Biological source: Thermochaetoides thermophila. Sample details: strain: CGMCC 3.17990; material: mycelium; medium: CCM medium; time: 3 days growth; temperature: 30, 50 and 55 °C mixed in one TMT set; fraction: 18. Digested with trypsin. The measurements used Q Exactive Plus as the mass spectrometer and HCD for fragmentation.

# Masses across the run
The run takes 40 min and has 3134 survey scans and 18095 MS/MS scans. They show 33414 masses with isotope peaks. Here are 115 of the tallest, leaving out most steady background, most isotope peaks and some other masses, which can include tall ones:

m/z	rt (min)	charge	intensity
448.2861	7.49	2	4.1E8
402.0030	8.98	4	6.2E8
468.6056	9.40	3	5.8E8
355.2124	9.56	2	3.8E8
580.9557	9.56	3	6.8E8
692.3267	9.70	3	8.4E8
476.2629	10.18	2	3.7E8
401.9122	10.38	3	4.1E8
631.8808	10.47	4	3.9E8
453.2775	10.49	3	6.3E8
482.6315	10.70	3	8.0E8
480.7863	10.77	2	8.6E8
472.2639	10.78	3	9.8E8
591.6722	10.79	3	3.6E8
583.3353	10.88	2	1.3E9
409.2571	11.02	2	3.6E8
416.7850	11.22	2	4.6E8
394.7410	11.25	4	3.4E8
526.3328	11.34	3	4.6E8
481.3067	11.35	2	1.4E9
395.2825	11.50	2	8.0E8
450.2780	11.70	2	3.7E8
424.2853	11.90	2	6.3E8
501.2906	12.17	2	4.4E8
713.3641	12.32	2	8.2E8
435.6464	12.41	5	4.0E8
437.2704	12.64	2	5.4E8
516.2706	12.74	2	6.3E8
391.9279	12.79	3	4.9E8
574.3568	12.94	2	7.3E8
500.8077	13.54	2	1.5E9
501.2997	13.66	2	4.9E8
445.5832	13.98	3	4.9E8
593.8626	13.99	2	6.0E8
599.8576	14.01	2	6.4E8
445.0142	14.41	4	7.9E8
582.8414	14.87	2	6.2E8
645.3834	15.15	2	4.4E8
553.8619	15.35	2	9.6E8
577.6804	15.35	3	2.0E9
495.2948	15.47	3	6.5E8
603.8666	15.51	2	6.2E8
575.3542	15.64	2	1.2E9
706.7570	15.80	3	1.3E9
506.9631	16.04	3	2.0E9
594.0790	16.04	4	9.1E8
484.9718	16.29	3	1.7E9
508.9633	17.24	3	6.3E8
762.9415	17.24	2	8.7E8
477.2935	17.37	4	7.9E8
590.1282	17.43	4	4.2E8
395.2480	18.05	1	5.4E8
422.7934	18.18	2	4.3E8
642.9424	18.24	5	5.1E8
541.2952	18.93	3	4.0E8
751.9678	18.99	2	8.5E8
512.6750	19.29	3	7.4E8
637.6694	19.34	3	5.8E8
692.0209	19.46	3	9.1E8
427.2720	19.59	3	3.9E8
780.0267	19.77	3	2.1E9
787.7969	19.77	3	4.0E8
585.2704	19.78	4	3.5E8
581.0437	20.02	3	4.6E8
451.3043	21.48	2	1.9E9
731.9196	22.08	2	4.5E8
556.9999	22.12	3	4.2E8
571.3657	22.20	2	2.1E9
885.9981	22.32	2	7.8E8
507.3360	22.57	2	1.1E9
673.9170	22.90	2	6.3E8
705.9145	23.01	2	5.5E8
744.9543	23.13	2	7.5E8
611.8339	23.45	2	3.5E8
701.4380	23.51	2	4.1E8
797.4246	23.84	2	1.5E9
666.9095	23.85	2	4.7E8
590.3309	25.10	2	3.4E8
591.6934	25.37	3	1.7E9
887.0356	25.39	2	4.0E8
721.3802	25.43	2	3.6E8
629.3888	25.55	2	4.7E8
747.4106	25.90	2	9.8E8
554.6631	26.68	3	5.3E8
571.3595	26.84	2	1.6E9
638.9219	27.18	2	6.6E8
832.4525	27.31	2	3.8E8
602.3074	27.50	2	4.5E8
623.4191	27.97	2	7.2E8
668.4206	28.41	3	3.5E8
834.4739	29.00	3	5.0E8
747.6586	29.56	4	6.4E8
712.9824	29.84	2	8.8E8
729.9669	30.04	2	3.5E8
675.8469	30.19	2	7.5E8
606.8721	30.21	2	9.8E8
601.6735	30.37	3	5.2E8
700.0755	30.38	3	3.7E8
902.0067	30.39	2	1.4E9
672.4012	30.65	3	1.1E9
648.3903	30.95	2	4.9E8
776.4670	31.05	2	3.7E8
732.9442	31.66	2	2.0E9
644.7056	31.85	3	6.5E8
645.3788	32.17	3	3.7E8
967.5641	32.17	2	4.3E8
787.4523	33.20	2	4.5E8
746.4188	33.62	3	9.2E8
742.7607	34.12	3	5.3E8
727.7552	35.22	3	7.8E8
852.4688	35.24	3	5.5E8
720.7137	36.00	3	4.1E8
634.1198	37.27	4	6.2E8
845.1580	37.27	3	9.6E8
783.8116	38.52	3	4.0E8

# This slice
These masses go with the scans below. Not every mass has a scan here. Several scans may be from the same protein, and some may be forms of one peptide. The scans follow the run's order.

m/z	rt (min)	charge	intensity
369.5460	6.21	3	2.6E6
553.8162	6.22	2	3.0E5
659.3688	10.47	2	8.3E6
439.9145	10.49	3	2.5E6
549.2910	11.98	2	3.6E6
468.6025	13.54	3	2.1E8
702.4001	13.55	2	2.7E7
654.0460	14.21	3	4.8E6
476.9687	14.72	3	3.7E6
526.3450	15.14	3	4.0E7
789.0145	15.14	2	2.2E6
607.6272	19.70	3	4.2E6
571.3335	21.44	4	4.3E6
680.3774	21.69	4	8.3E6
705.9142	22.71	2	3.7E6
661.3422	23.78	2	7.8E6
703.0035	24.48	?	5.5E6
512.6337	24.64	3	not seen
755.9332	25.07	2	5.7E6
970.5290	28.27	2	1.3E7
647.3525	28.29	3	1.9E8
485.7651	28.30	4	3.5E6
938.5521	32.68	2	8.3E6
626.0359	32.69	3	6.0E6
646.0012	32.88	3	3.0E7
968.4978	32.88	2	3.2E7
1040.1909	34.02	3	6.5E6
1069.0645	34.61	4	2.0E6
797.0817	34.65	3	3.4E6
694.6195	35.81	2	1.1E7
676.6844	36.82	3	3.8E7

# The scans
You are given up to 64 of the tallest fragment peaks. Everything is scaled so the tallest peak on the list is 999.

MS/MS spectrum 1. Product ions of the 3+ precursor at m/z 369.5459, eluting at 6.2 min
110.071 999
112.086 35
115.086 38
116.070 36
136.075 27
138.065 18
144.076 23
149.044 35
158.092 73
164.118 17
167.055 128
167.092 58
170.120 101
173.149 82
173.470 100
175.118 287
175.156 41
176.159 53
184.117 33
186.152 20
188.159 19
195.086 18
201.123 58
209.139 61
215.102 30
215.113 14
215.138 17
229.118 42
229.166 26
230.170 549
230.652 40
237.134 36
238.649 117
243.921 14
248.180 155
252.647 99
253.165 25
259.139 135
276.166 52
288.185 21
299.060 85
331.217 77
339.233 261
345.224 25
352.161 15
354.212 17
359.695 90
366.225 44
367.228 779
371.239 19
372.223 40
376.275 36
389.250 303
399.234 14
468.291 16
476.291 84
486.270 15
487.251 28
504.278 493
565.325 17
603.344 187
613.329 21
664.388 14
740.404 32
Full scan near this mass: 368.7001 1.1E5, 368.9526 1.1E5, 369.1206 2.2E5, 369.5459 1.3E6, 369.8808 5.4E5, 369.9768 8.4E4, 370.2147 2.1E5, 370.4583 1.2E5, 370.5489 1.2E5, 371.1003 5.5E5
Match: (+229.16)-HHVDLTR, probability 0.99
Identified fragments:
ion	m/z
immonium H	110.071
immonium R-NH3	112.086
y1-NH3	158.092
y1	175.118
b1^2+	184.117
internal-DL-CO	201.123
internal-HV-CO	209.139
internal-VD	215.102
internal-LT	215.138
internal-DL	229.118
intact tag	230.170
internal-HV	237.134
b2^2+	252.647
y2-NH3	259.139
y2	276.166
a1	339.233
internal-HVD	352.161
b4^2+	359.695
b1	367.228
y3-H2O	371.239
y3-NH3	372.223
y3	389.250
a2	476.291
y4-H2O	486.270
y4-NH3	487.251
y4	504.278
y5	603.344
y6	740.404

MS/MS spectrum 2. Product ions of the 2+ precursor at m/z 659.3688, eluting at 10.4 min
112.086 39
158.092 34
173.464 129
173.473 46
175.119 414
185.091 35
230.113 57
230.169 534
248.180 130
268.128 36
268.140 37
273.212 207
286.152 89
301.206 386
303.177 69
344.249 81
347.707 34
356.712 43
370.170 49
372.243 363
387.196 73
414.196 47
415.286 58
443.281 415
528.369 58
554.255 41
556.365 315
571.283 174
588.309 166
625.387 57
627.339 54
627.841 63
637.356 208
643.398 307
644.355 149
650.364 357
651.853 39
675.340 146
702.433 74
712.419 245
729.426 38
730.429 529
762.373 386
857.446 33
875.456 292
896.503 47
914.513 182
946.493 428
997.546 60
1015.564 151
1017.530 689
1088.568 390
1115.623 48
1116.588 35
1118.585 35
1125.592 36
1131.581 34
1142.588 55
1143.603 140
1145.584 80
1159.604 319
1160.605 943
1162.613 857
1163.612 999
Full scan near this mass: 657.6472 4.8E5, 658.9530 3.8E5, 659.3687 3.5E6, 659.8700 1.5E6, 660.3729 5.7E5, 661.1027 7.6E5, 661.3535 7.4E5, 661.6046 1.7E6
Match: (+229.16)-AAALSSPSTQR, probability 0.99
Identified fragments:
ion	m/z
immonium R-NH3	112.086
y1-NH3	158.092
y1	175.119
internal-SP	185.091
internal-TQ	230.113
intact tag	230.169
a1	273.212
y2-NH3	286.152
b1	301.206
y2	303.177
a2	344.249
b2	372.243
y3-NH3	387.196
internal-PSTQ	414.196
a3	415.286
b3	443.281
a4	528.369
b4	556.365
y5-NH3	571.283
y5	588.309
b5-H2O	625.387
b5	643.398
precursor-H2O^2+	650.364
y6	675.340
a6	702.433
b6-H2O	712.419
b6	730.429
y7	762.373
y8-H2O	857.446
y8	875.456
b8-H2O	896.503
b8	914.513
y9	946.493
b9-H2O	997.546
b9	1015.564
y10	1017.530

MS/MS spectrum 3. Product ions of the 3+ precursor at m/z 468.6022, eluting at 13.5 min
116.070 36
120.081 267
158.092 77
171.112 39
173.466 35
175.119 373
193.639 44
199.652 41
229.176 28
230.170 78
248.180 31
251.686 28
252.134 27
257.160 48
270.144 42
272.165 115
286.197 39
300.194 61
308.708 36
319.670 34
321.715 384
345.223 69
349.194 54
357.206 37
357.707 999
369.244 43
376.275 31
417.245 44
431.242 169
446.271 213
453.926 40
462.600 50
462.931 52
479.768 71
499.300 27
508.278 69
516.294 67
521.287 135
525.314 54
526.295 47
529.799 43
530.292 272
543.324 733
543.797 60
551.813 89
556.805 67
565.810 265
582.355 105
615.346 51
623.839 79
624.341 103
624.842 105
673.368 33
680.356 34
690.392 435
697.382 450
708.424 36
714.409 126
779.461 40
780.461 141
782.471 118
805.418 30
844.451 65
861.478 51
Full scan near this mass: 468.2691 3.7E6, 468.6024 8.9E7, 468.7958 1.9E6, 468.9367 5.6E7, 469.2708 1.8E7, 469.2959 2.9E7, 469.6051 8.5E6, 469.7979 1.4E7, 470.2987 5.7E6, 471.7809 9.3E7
Match: (+229.16)-RVNDFPTAVR, probability 0.99
Identified fragments:
ion	m/z
immonium F	120.081
y1-NH3	158.092
internal-AV	171.112
y1	175.119
b1^2+	193.639
intact tag	230.170
internal-PTA-H2O	252.134
y2-NH3	257.160
internal-PTA	270.144
y5^2+	272.165
b3^2+	300.194
y3	345.223
b4-NH3^2+	349.194
b4^2+	357.707
b5^2+	431.242
y4	446.271
precursor-H2O^3+	462.600
precursor-NH3^3+	462.931
b6^2+	479.768
b7-H2O^2+	521.287
y5-H2O	525.314
y5-NH3	526.295
b7^2+	530.292
y5	543.324
b8-H2O^2+	556.805
b8^2+	565.810
b3-NH3	582.355
b9^2+	615.346
y6-NH3	673.368
y6	690.392
b4-NH3	697.382
b4	714.409
y7	805.418
b5-NH3	844.451
b5	861.478

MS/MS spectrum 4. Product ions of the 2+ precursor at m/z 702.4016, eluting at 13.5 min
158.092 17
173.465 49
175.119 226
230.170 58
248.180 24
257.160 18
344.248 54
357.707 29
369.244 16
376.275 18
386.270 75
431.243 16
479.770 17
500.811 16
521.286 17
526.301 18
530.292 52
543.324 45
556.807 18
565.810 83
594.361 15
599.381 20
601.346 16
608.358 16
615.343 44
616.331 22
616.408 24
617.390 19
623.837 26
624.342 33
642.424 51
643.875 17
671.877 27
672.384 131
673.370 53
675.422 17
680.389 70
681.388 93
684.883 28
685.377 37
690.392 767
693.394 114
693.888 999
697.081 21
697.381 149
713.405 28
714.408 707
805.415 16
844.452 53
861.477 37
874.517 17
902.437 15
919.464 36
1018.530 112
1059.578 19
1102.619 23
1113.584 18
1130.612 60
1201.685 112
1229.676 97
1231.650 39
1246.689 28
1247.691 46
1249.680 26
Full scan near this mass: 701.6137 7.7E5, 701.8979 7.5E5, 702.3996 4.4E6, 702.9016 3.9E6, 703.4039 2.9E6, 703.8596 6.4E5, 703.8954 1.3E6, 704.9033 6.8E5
The same neutral mass as scan 3, in a different charge state and at about the same time. Recurring here: that scan's b6^2+, b7^2+, b8^2+, b9^2+, y1, y5, y6 and y7.
Match: (+229.16)-RVNDFPTAVR, probability 0.99
Identified fragments:
ion	m/z
y1-NH3	158.092
y1	175.119
intact tag	230.170
y2-NH3	257.160
b1	386.270
b5^2+	431.243
b6^2+	479.770
b7-H2O^2+	521.286
y5-NH3	526.301
b7^2+	530.292
y5	543.324
b8-H2O^2+	556.807
b8^2+	565.810
b3	599.381
b9^2+	615.343
y6-H2O	672.384
y6-NH3	673.370
y6	690.392
precursor-H2O^2+	693.394
precursor-NH3^2+	693.888
b4-NH3	697.381
b4	714.408
y7	805.415
b5-NH3	844.452
b5	861.477
y8-NH3	902.437
y8	919.464
y9	1018.530
b7	1059.578
a8	1102.619
b8-NH3	1113.584
b8	1130.612
a9	1201.685
b9	1229.676

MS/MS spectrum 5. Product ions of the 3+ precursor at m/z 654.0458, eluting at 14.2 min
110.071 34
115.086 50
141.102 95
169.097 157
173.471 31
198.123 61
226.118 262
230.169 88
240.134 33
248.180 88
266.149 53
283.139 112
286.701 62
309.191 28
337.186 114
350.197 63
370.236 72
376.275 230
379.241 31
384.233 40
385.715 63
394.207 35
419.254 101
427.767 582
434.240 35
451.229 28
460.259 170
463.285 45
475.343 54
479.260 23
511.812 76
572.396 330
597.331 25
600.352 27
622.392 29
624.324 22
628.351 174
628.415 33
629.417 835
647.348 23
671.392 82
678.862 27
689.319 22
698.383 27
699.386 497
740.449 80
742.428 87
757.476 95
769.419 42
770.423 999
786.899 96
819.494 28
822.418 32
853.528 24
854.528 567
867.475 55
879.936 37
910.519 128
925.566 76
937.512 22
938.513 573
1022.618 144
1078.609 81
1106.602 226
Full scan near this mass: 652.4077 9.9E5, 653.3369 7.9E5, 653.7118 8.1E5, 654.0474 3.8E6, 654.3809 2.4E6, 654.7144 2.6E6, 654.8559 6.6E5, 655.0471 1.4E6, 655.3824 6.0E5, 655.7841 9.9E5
Match: (+229.16)-TEPAAAPAPAPQGPVK(+229.16), probability 0.99
Identified fragments:
ion	m/z
internal-PA-CO	141.102
internal-PA	169.097
internal-PQ-CO	198.123
internal-PQ	226.118
intact tag	230.169
internal-PAA	240.134
internal-PAP	266.149
internal-PQG	283.139
y3^2+	286.701
internal-APAP	337.186
y1	376.275
y5^2+	379.241
internal-PAPQ	394.207
y6-NH3^2+	419.254
y6^2+	427.767
internal-PAPAP	434.240
internal-PAPQG	451.229
b2	460.259
y7^2+	463.285
y2	475.343
internal-PQGPV	479.260
y8^2+	511.812
y3	572.396
a4	600.352
b4	628.351
y4	629.417
a5	671.392
b5	699.386
y5-NH3	740.449
y14-NH3^2+	742.428
y5	757.476
b6	770.423
y6	854.528
b7	867.475
a8	910.519
y7	925.566
b8	938.513
y8	1022.618
a10	1078.609
b10	1106.602

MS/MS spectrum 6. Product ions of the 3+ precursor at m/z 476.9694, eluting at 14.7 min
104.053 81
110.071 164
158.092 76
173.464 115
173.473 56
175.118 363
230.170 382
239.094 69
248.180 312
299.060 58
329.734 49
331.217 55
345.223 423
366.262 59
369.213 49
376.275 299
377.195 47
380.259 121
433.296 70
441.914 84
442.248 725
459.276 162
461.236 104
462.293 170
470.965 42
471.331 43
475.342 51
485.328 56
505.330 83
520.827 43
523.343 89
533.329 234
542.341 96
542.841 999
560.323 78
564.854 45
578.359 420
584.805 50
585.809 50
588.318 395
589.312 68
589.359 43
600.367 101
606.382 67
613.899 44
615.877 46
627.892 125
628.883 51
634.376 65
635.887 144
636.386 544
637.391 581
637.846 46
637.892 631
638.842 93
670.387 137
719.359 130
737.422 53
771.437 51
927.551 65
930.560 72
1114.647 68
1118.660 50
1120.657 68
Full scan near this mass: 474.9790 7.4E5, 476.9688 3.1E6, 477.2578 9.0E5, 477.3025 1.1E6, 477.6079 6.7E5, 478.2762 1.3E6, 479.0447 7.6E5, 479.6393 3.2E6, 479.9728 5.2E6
Match: (+229.16)-AK(+229.16)TPLDAVR, probability 0.99
Identified fragments:
ion	m/z
y1-NH3	158.092
y1	175.118
intact tag	230.170
b2^2+	329.734
y3	345.223
b3^2+	380.259
precursor-H2O^3+	470.965
b5^2+	485.328
b6^2+	542.841
y8^2+	564.854
b7^2+	578.359
b8^2+	627.892
y6	670.387
y7	771.437

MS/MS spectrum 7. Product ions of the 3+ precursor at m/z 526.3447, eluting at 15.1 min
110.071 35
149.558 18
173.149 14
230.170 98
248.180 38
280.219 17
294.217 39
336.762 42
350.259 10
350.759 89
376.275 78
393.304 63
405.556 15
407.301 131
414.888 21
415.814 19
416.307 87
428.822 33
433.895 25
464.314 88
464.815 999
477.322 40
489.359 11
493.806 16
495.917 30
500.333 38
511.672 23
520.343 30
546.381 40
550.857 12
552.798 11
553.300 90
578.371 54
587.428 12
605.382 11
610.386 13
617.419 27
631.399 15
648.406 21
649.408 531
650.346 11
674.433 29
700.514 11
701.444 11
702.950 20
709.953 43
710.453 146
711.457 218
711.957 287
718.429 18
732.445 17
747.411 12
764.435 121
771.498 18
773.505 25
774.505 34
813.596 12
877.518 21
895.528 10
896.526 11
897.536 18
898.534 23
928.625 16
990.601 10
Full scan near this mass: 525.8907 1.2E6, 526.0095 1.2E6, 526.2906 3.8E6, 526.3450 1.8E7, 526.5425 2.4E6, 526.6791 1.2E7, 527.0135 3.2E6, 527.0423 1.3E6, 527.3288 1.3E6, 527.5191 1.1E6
Match: (+229.16)-K(+229.16)LIN(+0.98)ATTK(+229.16), probability 0.99
Identified fragments:
ion	m/z
intact tag	230.170
b1^2+	294.217
b2^2+	350.759
y1	376.275
b3^2+	407.301
b4^2+	464.815
y2	477.322
b5^2+	500.333
precursor-H2O^3+	520.343
b6^2+	550.857
y3	578.371
b1	587.428
y4-H2O	631.399
y4	649.408
b2	700.514
y5-NH3	747.411
y5	764.435
b3	813.596
y6	877.518
b4	928.625
y7	990.601

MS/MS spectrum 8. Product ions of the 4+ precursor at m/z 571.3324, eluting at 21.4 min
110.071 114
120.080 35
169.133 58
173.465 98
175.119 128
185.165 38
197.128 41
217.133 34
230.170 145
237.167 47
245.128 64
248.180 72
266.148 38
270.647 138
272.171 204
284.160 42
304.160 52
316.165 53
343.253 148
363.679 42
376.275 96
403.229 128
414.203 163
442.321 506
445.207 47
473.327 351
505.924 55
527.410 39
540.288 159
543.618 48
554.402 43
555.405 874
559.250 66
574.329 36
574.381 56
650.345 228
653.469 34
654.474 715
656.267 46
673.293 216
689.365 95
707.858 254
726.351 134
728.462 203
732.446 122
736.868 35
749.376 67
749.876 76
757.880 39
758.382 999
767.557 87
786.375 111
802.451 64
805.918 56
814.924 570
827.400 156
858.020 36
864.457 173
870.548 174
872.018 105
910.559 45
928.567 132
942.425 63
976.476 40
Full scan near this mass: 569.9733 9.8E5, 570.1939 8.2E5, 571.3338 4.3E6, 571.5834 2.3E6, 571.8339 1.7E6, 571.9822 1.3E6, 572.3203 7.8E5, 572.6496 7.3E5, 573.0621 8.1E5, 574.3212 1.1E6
Match: (+229.16)-LVIVITDK(+229.16)DTGEHVER, probability 0.99
Identified fragments:
ion	m/z
immonium H	110.071
y1	175.119
intact tag	230.170
y4^2+	270.647
y2	304.160
b1	343.253
y6^2+	363.679
y3	403.229
y7^2+	414.203
b2	442.321
y11^3+	505.924
a3	527.410
y4	540.288
y12^3+	543.618
b3	555.405
y9^2+	650.345
b4	654.474
internal-TDK(+229.16)D	689.365
y10^2+	707.858
y6	726.351
b9^2+	728.462
y11-H2O^2+	749.376
y11-H2O^2+ iso1	749.876
y11^2+	758.382
b5	767.557
y12-H2O^2+	805.918
y12^2+	814.924
y7	827.400
y13^2+	864.457
b12^2+	872.018
y8	942.425

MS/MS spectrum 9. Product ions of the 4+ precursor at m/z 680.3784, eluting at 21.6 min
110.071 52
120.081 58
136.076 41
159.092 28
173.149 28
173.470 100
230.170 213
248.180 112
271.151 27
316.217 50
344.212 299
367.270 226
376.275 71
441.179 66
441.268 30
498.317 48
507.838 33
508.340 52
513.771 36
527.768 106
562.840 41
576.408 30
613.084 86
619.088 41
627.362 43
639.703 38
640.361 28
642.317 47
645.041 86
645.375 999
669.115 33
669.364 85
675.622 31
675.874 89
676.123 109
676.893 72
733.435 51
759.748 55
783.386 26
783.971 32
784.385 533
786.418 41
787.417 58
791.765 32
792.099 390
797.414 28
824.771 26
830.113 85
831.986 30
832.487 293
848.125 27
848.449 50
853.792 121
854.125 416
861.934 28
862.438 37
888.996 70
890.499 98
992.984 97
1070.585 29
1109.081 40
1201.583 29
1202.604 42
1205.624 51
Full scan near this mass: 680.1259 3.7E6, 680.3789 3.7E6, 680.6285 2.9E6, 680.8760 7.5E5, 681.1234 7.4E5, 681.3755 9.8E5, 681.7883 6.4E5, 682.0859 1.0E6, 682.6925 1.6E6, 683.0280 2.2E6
Match: (+229.16)-NPPMDNRPTLVEEFDK(+229.16)K(+229.16) isolated at M+1, probability 0.99
Identified fragments:
ion	m/z
immonium F	120.081
intact tag	230.170
internal-NR	271.151
a1	316.217
b1	344.212
y2^2+	367.270
y1	376.275
internal-PPMD	441.179
b2	441.268
y4^2+	498.317
b7^2+	527.768
y5^2+	562.840
y6^2+	627.362
y12^3+	645.375
b4	669.364
precursor-H2O^4+	675.622
precursor-NH3^4+	675.874
precursor-NH3^4+ iso1	676.123
y7^2+	676.893
y8^2+	733.435
y15^3+	759.748
b5	784.385
y16^3+	792.099
b12^2+	797.414
y10^2+	832.487
b13^2+	861.934
b13^2+ iso1	862.438
b15^2+	992.984

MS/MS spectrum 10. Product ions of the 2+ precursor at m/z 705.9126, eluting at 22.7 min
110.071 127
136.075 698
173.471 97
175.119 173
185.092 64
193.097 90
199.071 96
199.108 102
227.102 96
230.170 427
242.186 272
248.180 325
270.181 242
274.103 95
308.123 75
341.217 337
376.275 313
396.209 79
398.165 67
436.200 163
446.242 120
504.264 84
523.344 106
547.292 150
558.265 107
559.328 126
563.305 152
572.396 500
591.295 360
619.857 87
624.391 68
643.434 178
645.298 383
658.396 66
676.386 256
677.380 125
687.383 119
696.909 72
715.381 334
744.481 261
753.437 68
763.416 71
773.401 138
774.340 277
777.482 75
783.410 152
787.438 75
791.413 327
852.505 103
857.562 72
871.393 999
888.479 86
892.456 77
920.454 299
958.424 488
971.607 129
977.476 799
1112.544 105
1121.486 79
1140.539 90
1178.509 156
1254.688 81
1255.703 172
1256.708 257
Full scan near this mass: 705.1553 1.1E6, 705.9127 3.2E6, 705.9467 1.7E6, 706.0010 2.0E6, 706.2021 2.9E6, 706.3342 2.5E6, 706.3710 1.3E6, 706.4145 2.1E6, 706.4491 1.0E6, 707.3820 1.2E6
Match: (+229.16)-SEIVETFK(+229.16), probability 0.90
Identified fragments:
ion	m/z
intact tag	230.170
y1	376.275
b2	446.242
y2	523.344
b3	559.328
y3	624.391
b4	658.396
precursor-H2O^2+	696.909
y4	753.437
b5	787.438
y5	852.505
b6	888.479

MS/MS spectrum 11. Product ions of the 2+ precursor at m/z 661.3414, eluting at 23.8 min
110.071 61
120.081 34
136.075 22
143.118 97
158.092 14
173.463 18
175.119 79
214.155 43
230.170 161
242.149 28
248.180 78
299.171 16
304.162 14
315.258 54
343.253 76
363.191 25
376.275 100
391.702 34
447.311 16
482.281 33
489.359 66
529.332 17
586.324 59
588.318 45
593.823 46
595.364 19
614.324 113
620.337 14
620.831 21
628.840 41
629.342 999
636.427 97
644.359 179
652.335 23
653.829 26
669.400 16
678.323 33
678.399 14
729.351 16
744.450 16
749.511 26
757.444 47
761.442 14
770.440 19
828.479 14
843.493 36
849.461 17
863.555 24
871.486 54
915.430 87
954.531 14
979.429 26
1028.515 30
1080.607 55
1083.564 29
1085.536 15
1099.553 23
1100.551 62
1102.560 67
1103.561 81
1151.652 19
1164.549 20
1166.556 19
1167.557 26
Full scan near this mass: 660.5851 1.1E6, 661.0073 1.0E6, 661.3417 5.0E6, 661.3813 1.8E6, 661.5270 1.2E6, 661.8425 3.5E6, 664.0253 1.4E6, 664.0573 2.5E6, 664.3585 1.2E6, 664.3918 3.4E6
Match: (+229.16)-IWDINM(+15.99)ER, probability 0.99
Identified fragments:
ion	m/z
y1-NH3	158.092
y1	175.119
intact tag	230.170
y2	304.162
a1	315.258
b1	343.253
b2	529.332
y5-CH4SO	614.324
precursor-CH4SO^2+	629.342
b3	644.359
precursor-H2O^2+	652.335
y5	678.323
y6-CH4SO	729.351
b4	757.444
a5	843.493
b5	871.486
y7-CH4SO	915.430
y7	979.429
b7-CH4SO	1083.564

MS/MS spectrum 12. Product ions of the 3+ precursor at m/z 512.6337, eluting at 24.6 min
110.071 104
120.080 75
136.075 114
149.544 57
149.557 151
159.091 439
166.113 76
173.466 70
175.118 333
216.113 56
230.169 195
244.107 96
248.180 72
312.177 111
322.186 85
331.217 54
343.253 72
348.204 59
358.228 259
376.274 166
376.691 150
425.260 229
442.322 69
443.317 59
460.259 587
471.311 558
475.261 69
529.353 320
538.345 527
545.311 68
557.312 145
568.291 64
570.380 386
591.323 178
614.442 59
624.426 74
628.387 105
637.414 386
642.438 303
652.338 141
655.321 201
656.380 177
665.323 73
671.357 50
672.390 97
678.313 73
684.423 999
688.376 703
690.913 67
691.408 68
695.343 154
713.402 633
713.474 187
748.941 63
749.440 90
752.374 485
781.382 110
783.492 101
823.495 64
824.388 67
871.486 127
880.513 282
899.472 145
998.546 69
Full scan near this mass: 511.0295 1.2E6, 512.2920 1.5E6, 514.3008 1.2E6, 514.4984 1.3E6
Match: (+229.16)-TEPVGWVILHR, probability 0.99
Identified fragments:
ion	m/z
immonium H	110.071
immonium W	159.091
y1	175.118
intact tag	230.169
y2	312.177
b1	331.217
y3	425.260
b2	460.259
y4	538.345
b3	557.312
a4	628.387
y5	637.414
b4	656.380
b10-H2O^2+	672.390
b5	713.402
y6	823.495
a6	871.486
y7	880.513
b6	899.472
b7	998.546

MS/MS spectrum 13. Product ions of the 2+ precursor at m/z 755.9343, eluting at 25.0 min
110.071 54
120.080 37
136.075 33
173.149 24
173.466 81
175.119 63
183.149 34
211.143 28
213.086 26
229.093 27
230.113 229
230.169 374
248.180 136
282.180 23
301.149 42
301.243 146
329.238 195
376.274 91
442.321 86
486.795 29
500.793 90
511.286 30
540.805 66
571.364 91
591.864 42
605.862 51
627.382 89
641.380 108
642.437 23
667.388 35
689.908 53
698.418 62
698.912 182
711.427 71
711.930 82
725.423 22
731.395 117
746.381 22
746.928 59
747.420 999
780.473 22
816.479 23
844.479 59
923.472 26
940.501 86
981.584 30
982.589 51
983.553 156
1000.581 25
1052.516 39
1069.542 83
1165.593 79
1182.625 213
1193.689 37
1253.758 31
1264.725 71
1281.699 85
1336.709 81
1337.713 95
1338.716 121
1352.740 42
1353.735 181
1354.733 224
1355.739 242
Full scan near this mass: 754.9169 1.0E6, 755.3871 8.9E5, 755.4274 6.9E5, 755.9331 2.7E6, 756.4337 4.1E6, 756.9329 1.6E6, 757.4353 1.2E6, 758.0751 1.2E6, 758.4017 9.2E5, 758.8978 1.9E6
Match: (+229.16)-VLEC(+57.02)IRPLAPN, probability 0.99
Identified fragments:
ion	m/z
internal-PL-CO	183.149
internal-PL	211.143
y2-NH3	213.086
y2	230.113
intact tag	230.169
internal-PLA	282.180
y3	301.149
a1	301.243
b1	329.238
b2	442.321
b6^2+	500.793
y5	511.286
b7-NH3^2+	540.805
b3	571.364
b8^2+	605.862
b9^2+	641.380
y6	667.388
b10^2+	689.908
b4	731.395
precursor-H2O^2+	746.928
precursor-NH3^2+	747.420
y7	780.473
a5	816.479
b5	844.479
y8-NH3	923.472
y8	940.501
b6-NH3	983.553
b6	1000.581
y9-NH3	1052.516
y9	1069.542
y10-NH3	1165.593
y10	1182.625
b8-NH3	1193.689
b9-NH3	1264.725

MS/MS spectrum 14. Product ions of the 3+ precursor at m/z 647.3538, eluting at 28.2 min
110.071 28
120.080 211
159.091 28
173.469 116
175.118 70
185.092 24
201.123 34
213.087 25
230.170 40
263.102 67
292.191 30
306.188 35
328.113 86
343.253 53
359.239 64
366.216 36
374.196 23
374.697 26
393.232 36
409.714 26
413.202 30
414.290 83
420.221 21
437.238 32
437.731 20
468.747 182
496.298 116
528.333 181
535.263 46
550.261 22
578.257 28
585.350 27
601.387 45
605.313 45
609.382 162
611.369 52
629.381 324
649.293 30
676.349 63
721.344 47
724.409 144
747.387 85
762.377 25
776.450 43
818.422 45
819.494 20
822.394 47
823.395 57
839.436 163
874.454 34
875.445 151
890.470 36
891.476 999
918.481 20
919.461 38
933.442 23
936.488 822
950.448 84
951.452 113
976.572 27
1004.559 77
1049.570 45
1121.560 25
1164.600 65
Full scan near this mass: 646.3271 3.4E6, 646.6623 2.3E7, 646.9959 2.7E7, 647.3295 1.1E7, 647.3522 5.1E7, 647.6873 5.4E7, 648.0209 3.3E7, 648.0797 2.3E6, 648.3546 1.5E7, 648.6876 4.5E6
Match: (+229.16)-LANTFDIPDDIHALR, probability 0.99
Identified fragments:
ion	m/z
immonium H	110.071
immonium F	120.080
y1	175.118
internal-PD-CO	185.092
internal-PD	213.087
intact tag	230.170
internal-FD	263.102
internal-PDD	328.113
b1	343.253
y3	359.239
b2	414.290
y7^2+	420.221
y8^2+	468.747
y4	496.298
b3	528.333
internal-PDDIH	578.257
a4	601.387
y5	609.382
b4-H2O	611.369
b4	629.381
internal-PDDIHA	649.293
y6	724.409
b5	776.450
y7	839.436
b6-NH3	874.454
b6	891.476
y8-H2O	918.481
y8-NH3	919.461
y8	936.488
b7	1004.559
y9	1049.570
y10	1164.600
Probably co-isolated: (+229.16)-YPDAAAGLGATWSLC(+57.02)R, 3+, precursor 646.66. Ions: y4 535.263, b3 605.313, b4 676.349, y5 721.344, b5 747.387, b6 818.422, y6 822.394, b7 875.445, y8 950.448

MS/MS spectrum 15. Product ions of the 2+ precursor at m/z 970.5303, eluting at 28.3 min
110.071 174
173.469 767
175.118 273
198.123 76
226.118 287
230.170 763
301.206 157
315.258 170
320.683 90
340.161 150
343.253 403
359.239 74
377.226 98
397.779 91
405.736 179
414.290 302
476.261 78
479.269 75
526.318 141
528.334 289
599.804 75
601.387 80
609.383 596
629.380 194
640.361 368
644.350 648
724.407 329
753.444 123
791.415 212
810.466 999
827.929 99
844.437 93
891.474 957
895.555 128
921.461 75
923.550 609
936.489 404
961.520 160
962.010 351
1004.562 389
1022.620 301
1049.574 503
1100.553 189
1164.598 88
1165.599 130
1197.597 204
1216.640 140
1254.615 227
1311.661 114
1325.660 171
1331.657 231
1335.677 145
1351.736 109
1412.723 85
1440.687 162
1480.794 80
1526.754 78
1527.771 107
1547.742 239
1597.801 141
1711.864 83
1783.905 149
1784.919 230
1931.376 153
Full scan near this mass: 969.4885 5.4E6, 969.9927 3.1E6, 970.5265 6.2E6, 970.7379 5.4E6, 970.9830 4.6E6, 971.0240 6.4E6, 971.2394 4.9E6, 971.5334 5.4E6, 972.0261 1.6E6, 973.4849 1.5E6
The same neutral mass as scan 14, at another charge and at about the same time. The peaks in common include that scan's b7, y1, y3, y5, y6, y8, y9 and y10.
Match: (+229.16)-LANTFDIPDDIHALR, probability 0.90
Identified fragments:
ion	m/z
immonium H	110.071
y1	175.118
intact tag	230.170
a1	315.258
b1	343.253
y3	359.239
b2	414.290
y4-NH3	479.269
b3	528.334
a4	601.387
y5	609.383
b4	629.380
y6	724.407
b12^2+	791.415
b6	891.474
y8	936.489
precursor-H2O^2+	961.520
precursor-NH3^2+	962.010
b7	1004.562
y9	1049.574
y10	1164.598
b9	1216.640
y11	1311.661
b10	1331.657
y12	1412.723
y13	1526.754
y14	1597.801

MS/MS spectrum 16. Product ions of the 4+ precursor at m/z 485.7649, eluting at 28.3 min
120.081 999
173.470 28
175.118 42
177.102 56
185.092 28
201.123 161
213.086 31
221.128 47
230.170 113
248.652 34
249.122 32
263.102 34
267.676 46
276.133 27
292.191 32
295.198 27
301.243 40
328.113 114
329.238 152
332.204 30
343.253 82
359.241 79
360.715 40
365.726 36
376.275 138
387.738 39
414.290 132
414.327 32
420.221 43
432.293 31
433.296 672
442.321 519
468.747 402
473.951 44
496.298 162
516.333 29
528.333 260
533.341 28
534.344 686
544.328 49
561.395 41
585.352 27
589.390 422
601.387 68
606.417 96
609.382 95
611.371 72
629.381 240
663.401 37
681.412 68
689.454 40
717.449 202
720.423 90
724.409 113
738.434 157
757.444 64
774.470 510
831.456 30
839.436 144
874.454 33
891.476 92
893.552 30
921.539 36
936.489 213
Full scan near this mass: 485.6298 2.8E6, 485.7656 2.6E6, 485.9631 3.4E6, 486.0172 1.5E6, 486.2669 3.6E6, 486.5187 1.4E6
Same neutral mass as scan 14, in a different charge state and at about the same time. Recurring here: scan 14's y3, y4, y5, y6, y7, y7^2+, y8 and y8^2+.
Match: (+229.16)-LANTFDIPDDIHALR, probability 0.99
Identified fragments:
ion	m/z
immonium F	120.081
y1	175.118
intact tag	230.170
y4^2+	248.652
internal-PDD	328.113
b1	343.253
y3	359.241
b2	414.290
y7^2+	420.221
y8^2+	468.747
y4	496.298
b3	528.333
a4	601.387
y5	609.382
b4-H2O	611.371
b4	629.381
y6	724.409
y7	839.436
b6-NH3	874.454
b6	891.476
y8	936.489

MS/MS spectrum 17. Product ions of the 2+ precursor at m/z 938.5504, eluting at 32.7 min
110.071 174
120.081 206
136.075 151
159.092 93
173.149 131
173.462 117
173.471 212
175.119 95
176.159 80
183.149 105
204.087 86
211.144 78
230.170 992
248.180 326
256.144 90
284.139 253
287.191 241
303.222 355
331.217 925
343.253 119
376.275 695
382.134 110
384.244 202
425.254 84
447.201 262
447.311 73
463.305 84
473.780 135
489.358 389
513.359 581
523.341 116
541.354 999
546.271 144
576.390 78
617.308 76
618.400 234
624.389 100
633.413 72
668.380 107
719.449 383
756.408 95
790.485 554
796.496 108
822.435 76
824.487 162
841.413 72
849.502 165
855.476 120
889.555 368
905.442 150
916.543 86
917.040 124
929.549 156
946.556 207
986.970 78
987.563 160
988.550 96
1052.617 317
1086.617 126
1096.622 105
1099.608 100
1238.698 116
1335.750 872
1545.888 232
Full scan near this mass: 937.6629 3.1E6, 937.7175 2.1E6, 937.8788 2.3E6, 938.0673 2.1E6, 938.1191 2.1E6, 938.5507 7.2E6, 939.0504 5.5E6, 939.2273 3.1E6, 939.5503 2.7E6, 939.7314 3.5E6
Match: (+229.16)-TPIPWYVATEIK(+229.16), probability 0.99
Identified fragments:
ion	m/z
immonium Y	136.075
immonium W	159.092
internal-PI-CO	183.149
internal-PI	211.144
intact tag	230.170
internal-PW-CO	256.144
internal-PW	284.139
a1	303.222
b1	331.217
y1	376.275
internal-PWY	447.201
y2	489.358
a3	513.359
b3-H2O	523.341
b3	541.354
internal-PWYV	546.271
internal-PWYVA	617.308
y3	618.400
y9^2+	668.380
y4	719.449
internal-PIPWYV	756.408
y5	790.485
a5	796.496
b5	824.487
y6	889.555
precursor-H2O^2+	929.549
y7	1052.617
b7	1086.617
y8	1238.698
y9	1335.750
y11	1545.888

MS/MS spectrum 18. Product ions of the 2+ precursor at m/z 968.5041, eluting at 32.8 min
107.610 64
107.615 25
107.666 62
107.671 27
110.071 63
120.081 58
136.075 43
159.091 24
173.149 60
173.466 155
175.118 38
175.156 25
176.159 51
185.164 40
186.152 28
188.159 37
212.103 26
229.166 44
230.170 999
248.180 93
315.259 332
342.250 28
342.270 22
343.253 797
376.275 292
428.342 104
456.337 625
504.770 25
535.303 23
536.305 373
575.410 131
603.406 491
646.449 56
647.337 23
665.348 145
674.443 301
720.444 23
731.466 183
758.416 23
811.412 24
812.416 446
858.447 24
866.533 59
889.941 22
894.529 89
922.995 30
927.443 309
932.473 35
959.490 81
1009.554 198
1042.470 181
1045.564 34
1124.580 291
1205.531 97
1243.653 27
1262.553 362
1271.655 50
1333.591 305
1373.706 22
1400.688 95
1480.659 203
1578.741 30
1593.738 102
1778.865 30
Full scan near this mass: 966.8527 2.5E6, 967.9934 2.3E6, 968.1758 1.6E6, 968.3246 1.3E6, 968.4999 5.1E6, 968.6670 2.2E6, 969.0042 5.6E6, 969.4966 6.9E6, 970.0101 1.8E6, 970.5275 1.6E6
Match: (+229.16)-LLFAGYDDFEC(+57.02)K(+229.16), probability 0.90
Identified fragments:
ion	m/z
immonium F	120.081
immonium Y	136.075
intact tag	230.170
a1	315.259
b1	343.253
y1	376.275
a2	428.342
b2	456.337
y2	536.305
a3	575.410
b3	603.406
a4	646.449
y3-H2O	647.337
y3	665.348
b4	674.443
b5	731.466
y4	812.416
a6	866.533
b6	894.529
y5	927.443
precursor-H2O^2+	959.490
b7	1009.554
y6	1042.470
b8	1124.580
y7	1205.531
a9	1243.653
y8	1262.553
b9	1271.655
y9	1333.591
b10	1400.688
y10	1480.659
y11	1593.738

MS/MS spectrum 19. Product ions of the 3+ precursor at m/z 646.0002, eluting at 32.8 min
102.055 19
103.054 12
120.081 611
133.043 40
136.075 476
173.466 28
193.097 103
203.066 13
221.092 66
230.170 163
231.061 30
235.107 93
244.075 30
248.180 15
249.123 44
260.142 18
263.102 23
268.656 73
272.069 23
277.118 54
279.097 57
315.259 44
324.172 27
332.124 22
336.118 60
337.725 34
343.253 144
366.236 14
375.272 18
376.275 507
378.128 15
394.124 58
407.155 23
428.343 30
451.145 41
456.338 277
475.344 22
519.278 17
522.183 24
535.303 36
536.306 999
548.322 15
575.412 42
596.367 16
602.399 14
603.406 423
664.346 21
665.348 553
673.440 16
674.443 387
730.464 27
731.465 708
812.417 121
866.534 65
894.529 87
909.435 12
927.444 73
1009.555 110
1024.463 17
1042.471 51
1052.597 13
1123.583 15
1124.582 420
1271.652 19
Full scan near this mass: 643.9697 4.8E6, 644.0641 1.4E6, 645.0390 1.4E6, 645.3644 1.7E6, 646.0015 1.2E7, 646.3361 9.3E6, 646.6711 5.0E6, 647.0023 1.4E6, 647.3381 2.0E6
The same neutral mass as scan 18, in a different charge state and at about the same time. The peaks in common include that scan's b8, b9, y1, y2, y3, y4, y5 and y6.
Match: (+229.16)-LLFAGYDDFEC(+57.02)K(+229.16), probability 0.99
Identified fragments:
ion	m/z
immonium E	102.055
immonium F	120.081
immonium C(cam)	133.043
immonium Y	136.075
internal-GY-CO	193.097
internal-DD-CO	203.066
internal-GY	221.092
intact tag	230.170
internal-DD	231.061
internal-DF-CO	235.107
internal-FE-CO	249.123
y2-NH3^2+	260.142
internal-DF	263.102
y2^2+	268.656
internal-FE	277.118
internal-YD	279.097
a1	315.259
y3-H2O^2+	324.172
internal-GYD	336.118
b1	343.253
y1	376.275
internal-DDF	378.128
internal-YDD	394.124
internal-AGYD	407.155
a2	428.343
internal-GYDD	451.145
b2	456.338
y2-NH3	519.278
y2	536.306
a3	575.412
b3	603.406
y3	665.348
b4	674.443
b5	731.465
y4	812.417
a6	866.534
b6	894.529
y5-H2O	909.435
y5	927.444
b7	1009.555
y6-H2O	1024.463
y6	1042.471
b8	1124.582
b9	1271.652

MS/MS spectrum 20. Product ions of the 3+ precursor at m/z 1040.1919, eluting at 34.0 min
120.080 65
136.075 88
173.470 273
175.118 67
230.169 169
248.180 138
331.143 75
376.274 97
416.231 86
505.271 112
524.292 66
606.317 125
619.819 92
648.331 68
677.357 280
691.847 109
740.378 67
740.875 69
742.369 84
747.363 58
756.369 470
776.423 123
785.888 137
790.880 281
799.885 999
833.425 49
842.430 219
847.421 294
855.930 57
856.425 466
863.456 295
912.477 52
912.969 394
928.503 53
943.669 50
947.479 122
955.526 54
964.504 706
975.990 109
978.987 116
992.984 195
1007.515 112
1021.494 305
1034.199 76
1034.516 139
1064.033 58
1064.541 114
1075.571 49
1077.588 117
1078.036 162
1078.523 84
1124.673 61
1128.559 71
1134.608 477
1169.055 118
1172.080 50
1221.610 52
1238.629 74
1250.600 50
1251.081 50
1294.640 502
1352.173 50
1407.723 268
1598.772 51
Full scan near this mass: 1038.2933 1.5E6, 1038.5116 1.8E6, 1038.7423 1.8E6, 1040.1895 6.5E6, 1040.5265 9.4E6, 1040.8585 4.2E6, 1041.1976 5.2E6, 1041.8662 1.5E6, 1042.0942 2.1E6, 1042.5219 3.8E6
Match: (+229.16)-ADRELNFYGSESILC(+57.02)GITSVATSVSGR, probability 0.99
Identified fragments:
ion	m/z
immonium F	120.080
immonium Y	136.075
y1	175.118
intact tag	230.169
internal-LC(+57.02)G	331.143
b2	416.231
y5	505.271
y6	606.317
b8^2+	619.819
b9^2+	648.331
y7	677.357
b10^2+	691.847
b11-H2O^2+	747.363
b11^2+	756.369
y8	776.423
b12-H2O^2+	790.880
b12^2+	799.885
b13-H2O^2+	847.421
b13^2+	856.425
y9	863.456
b14^2+	912.969
b6	928.503
y10-NH3	947.479
y10	964.504
b15^2+	992.984
b16^2+	1021.494
precursor-NH3^3+	1034.516
b7	1075.571
y11	1077.588
b17^2+	1078.036
b18^2+	1128.559
y12	1134.608
b19^2+	1172.080
b20^2+	1221.610
b8	1238.629
y13	1294.640
y25^2+	1352.173
y14	1407.723
b12	1598.772

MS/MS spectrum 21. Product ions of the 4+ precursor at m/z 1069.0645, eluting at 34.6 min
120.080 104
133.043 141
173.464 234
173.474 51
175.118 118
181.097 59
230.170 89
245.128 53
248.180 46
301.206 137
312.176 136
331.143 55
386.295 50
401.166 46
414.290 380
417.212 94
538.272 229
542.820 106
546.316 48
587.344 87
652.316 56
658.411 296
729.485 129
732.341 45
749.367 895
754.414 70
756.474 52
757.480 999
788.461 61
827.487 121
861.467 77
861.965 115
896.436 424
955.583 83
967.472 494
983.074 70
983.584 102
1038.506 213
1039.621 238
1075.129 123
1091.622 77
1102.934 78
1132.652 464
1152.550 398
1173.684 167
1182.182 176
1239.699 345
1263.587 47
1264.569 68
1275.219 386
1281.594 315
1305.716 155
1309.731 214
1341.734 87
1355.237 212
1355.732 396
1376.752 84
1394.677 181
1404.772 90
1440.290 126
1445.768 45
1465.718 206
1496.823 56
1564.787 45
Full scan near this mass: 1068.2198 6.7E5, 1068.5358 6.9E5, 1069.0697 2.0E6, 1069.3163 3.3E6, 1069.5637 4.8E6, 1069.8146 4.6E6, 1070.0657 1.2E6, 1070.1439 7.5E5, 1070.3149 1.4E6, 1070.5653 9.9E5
Match: (+229.16)-ALPFVPTFAPNIRPLTIADVDAC(+57.02)VALENAAFPNPEHR, probability 0.99
Identified fragments:
ion	m/z
immonium F	120.080
immonium C(cam)	133.043
y1	175.118
intact tag	230.170
internal-PF	245.128
b1	301.206
y2	312.176
internal-AC(+57.02)V	331.143
a2	386.295
internal-ADVD	401.166
b2	414.290
internal-PTFA	417.212
y4	538.272
y5	652.316
b4	658.411
a5	729.485
y6-NH3	732.341
y6	749.367
b5	757.480
b13^2+	827.487
y7	896.436
b7	955.583
y8	967.472
b16^2+	983.074
b16^2+ iso1	983.584
y9	1038.506
b17^2+	1039.621
b18^2+	1075.129
b19^2+	1132.652
y10	1152.550
b9	1173.684
b20^2+	1182.182
b21^2+	1239.699
y11-H2O	1263.587
y11-NH3	1264.569
b22^2+	1275.219
y11	1281.594
b23^2+	1355.237
b23^2+ iso1	1355.732
y12	1394.677
b24^2+	1404.772
b25^2+	1440.290
y13	1465.718
b26^2+	1496.823
y14	1564.787

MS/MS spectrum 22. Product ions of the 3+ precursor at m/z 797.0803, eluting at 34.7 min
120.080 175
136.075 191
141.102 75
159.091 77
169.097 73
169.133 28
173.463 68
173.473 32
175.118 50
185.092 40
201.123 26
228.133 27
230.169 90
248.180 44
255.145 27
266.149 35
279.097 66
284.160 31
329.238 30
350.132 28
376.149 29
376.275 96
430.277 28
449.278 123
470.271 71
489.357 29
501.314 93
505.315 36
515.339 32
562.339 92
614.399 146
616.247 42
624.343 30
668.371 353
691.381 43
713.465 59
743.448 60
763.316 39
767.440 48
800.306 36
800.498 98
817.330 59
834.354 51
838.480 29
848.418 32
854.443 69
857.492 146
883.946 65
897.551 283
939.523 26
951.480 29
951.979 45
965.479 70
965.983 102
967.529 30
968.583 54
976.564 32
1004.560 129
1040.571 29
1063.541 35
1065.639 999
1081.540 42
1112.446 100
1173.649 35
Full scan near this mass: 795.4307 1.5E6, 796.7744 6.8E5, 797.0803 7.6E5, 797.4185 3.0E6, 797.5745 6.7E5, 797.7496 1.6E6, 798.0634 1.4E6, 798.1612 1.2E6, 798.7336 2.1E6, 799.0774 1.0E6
Match: NLNNC(+57.02)FAYDLVPAPSVLAAALR, probability 0.99
Identified fragments:
ion	m/z
immonium F	120.080
immonium Y	136.075
internal-PA-CO	141.102
internal-PA	169.097
y1	175.118
internal-PS	185.092
b2	228.133
internal-PAP	266.149
internal-YD	279.097
internal-PSV	284.160
internal-AYD	350.132
y4	430.277
y9^2+	449.278
y5	501.314
y6	614.399
b5	616.247
y7	713.465
b6	763.316
y8	800.498
b7-NH3	817.330
b7	834.354
y9	897.551
y10	968.583
y11	1065.639
y20^2+	1081.540
b9	1112.446

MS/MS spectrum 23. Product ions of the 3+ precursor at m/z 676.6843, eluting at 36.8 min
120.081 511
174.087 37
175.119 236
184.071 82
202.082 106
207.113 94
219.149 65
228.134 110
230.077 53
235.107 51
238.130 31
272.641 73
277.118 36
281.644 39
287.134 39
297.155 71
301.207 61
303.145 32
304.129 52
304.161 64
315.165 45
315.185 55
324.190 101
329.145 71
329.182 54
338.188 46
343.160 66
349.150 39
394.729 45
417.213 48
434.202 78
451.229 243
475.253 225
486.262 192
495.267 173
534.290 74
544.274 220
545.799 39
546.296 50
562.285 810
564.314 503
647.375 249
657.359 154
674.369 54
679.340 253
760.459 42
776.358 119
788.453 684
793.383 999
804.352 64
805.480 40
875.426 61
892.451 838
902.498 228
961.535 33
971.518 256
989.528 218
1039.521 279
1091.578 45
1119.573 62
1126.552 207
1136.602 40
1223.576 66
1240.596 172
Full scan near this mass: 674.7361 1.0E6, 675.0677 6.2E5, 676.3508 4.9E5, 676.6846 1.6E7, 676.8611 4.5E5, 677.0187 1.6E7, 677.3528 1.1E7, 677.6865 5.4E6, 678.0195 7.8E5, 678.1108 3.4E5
Match: unknown

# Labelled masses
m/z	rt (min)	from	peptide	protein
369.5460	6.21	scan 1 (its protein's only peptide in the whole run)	(+229.16)-HHVDLTR	Enhancer of polycomb-like protein (G0SGV7) (rests on one peptide)
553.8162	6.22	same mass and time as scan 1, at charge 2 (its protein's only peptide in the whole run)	(+229.16)-HHVDLTR	Enhancer of polycomb-like protein (G0SGV7) (rests on one peptide)
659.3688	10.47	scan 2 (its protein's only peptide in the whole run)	(+229.16)-AAALSSPSTQR	General negative regulator of transcription subunit (G0S9K1) (rests on one peptide)
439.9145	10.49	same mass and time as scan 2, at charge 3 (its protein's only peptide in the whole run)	(+229.16)-AAALSSPSTQR	General negative regulator of transcription subunit (G0S9K1) (rests on one peptide)
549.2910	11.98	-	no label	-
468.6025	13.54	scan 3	(+229.16)-RVNDFPTAVR	Cytochrome c oxidase subunit 6, mitochondrial (G0S7J7)
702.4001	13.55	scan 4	(+229.16)-RVNDFPTAVR	Cytochrome c oxidase subunit 6, mitochondrial (G0S7J7)
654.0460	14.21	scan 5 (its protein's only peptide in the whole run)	(+229.16)-TEPAAAPAPAPQGPVK(+229.16)	C2H2-type domain-containing protein (G0SA95) (rests on one peptide)
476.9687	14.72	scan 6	(+229.16)-AK(+229.16)TPLDAVR	Terpene cyclase/mutase family member (G0S783)
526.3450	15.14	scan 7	(+229.16)-K(+229.16)LIN(+0.98)ATTK(+229.16)	Cofilin (G0RYB2)
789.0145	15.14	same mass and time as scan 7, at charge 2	(+229.16)-K(+229.16)LIN(+0.98)ATTK(+229.16)	Cofilin (G0RYB2)
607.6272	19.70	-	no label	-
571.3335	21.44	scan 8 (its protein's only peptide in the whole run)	(+229.16)-LVIVITDK(+229.16)DTGEHVER	Putative mitotic spindle checkpoint component mad2 protein (G0S9W3) (rests on one peptide)
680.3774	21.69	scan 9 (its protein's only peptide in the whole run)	(+229.16)-NPPMDNRPTLVEEFDK(+229.16)K(+229.16) isolated at M+1	Transcription initiation factor TFIID subunit-like protein (G0SH10) (rests on one peptide)
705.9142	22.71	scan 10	(+229.16)-SEIVETFK(+229.16)	Acetyltransferase-like protein (G0SEN9)
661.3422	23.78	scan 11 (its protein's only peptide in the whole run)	(+229.16)-IWDINM(+15.99)ER	Protein phosphatase PP2A regulatory subunit B (G0S0I9) (rests on one peptide)
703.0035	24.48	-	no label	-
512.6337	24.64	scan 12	(+229.16)-TEPVGWVILHR	Acetyltransferase-like protein (G0SEN9)
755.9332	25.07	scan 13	(+229.16)-VLEC(+57.02)IRPLAPN	trimethyllysine dioxygenase (G0SGT3)
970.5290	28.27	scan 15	(+229.16)-LANTFDIPDDIHALR	trimethyllysine dioxygenase (G0SGT3)
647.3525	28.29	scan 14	(+229.16)-LANTFDIPDDIHALR	trimethyllysine dioxygenase (G0SGT3)
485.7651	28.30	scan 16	(+229.16)-LANTFDIPDDIHALR	trimethyllysine dioxygenase (G0SGT3)
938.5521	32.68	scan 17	(+229.16)-TPIPWYVATEIK(+229.16)	Terpene cyclase/mutase family member (G0S783)
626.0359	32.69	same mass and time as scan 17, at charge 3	(+229.16)-TPIPWYVATEIK(+229.16)	Terpene cyclase/mutase family member (G0S783)
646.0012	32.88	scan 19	(+229.16)-LLFAGYDDFEC(+57.02)K(+229.16)	G protein beta subunit-like protein (G0S6L1)
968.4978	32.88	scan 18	(+229.16)-LLFAGYDDFEC(+57.02)K(+229.16)	G protein beta subunit-like protein (G0S6L1)
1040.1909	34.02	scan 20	(+229.16)-ADRELNFYGSESILC(+57.02)GITSVATSVSGR	G protein beta subunit-like protein (G0S6L1)
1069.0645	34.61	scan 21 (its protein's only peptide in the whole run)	(+229.16)-ALPFVPTFAPNIRPLTIADVDAC(+57.02)VALENAAFPNPEHR	Arylalkylamine N-acetyltransferase-like protein (G0S8E9) (rests on one peptide)
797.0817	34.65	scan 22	NLNNC(+57.02)FAYDLVPAPSVLAAALR	Cytochrome c oxidase subunit 6, mitochondrial (G0S7J7)
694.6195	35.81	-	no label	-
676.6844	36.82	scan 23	no label	-

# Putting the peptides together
- Scans 3, 4 and 22: 2 peptides of Cytochrome c oxidase subunit 6, mitochondrial (CTHT_0028390, G0S7J7, Chaetomium thermophilum). These scans cover residues 77-98 and 102-111 of its 154 residues.
- Scans 6 and 17: 2 peptides of Terpene cyclase/mutase family member (CTHT_0027770, G0S783, Chaetomium thermophilum). These scans cover residues 97-105 and 144-155 of its 758 residues.
- Scans 10 and 12: 2 peptides of Acetyltransferase-like protein (CTHT_0064420, G0SEN9, Chaetomium thermophilum). These scans cover residues 239-249 and 260-267 of its 306 residues.
- Scans 13, 14, 15 and 16: 2 peptides of trimethyllysine dioxygenase (CTHT_0067480, G0SGT3, Chaetomium thermophilum). These scans cover residues 96-106 and 137-151 of its 480 residues.
- Scans 18, 19 and 20: 2 peptides of G protein beta subunit-like protein (CTHT_0026600, G0S6L1, Chaetomium thermophilum). These scans cover residues 275-313 of its 359 residues.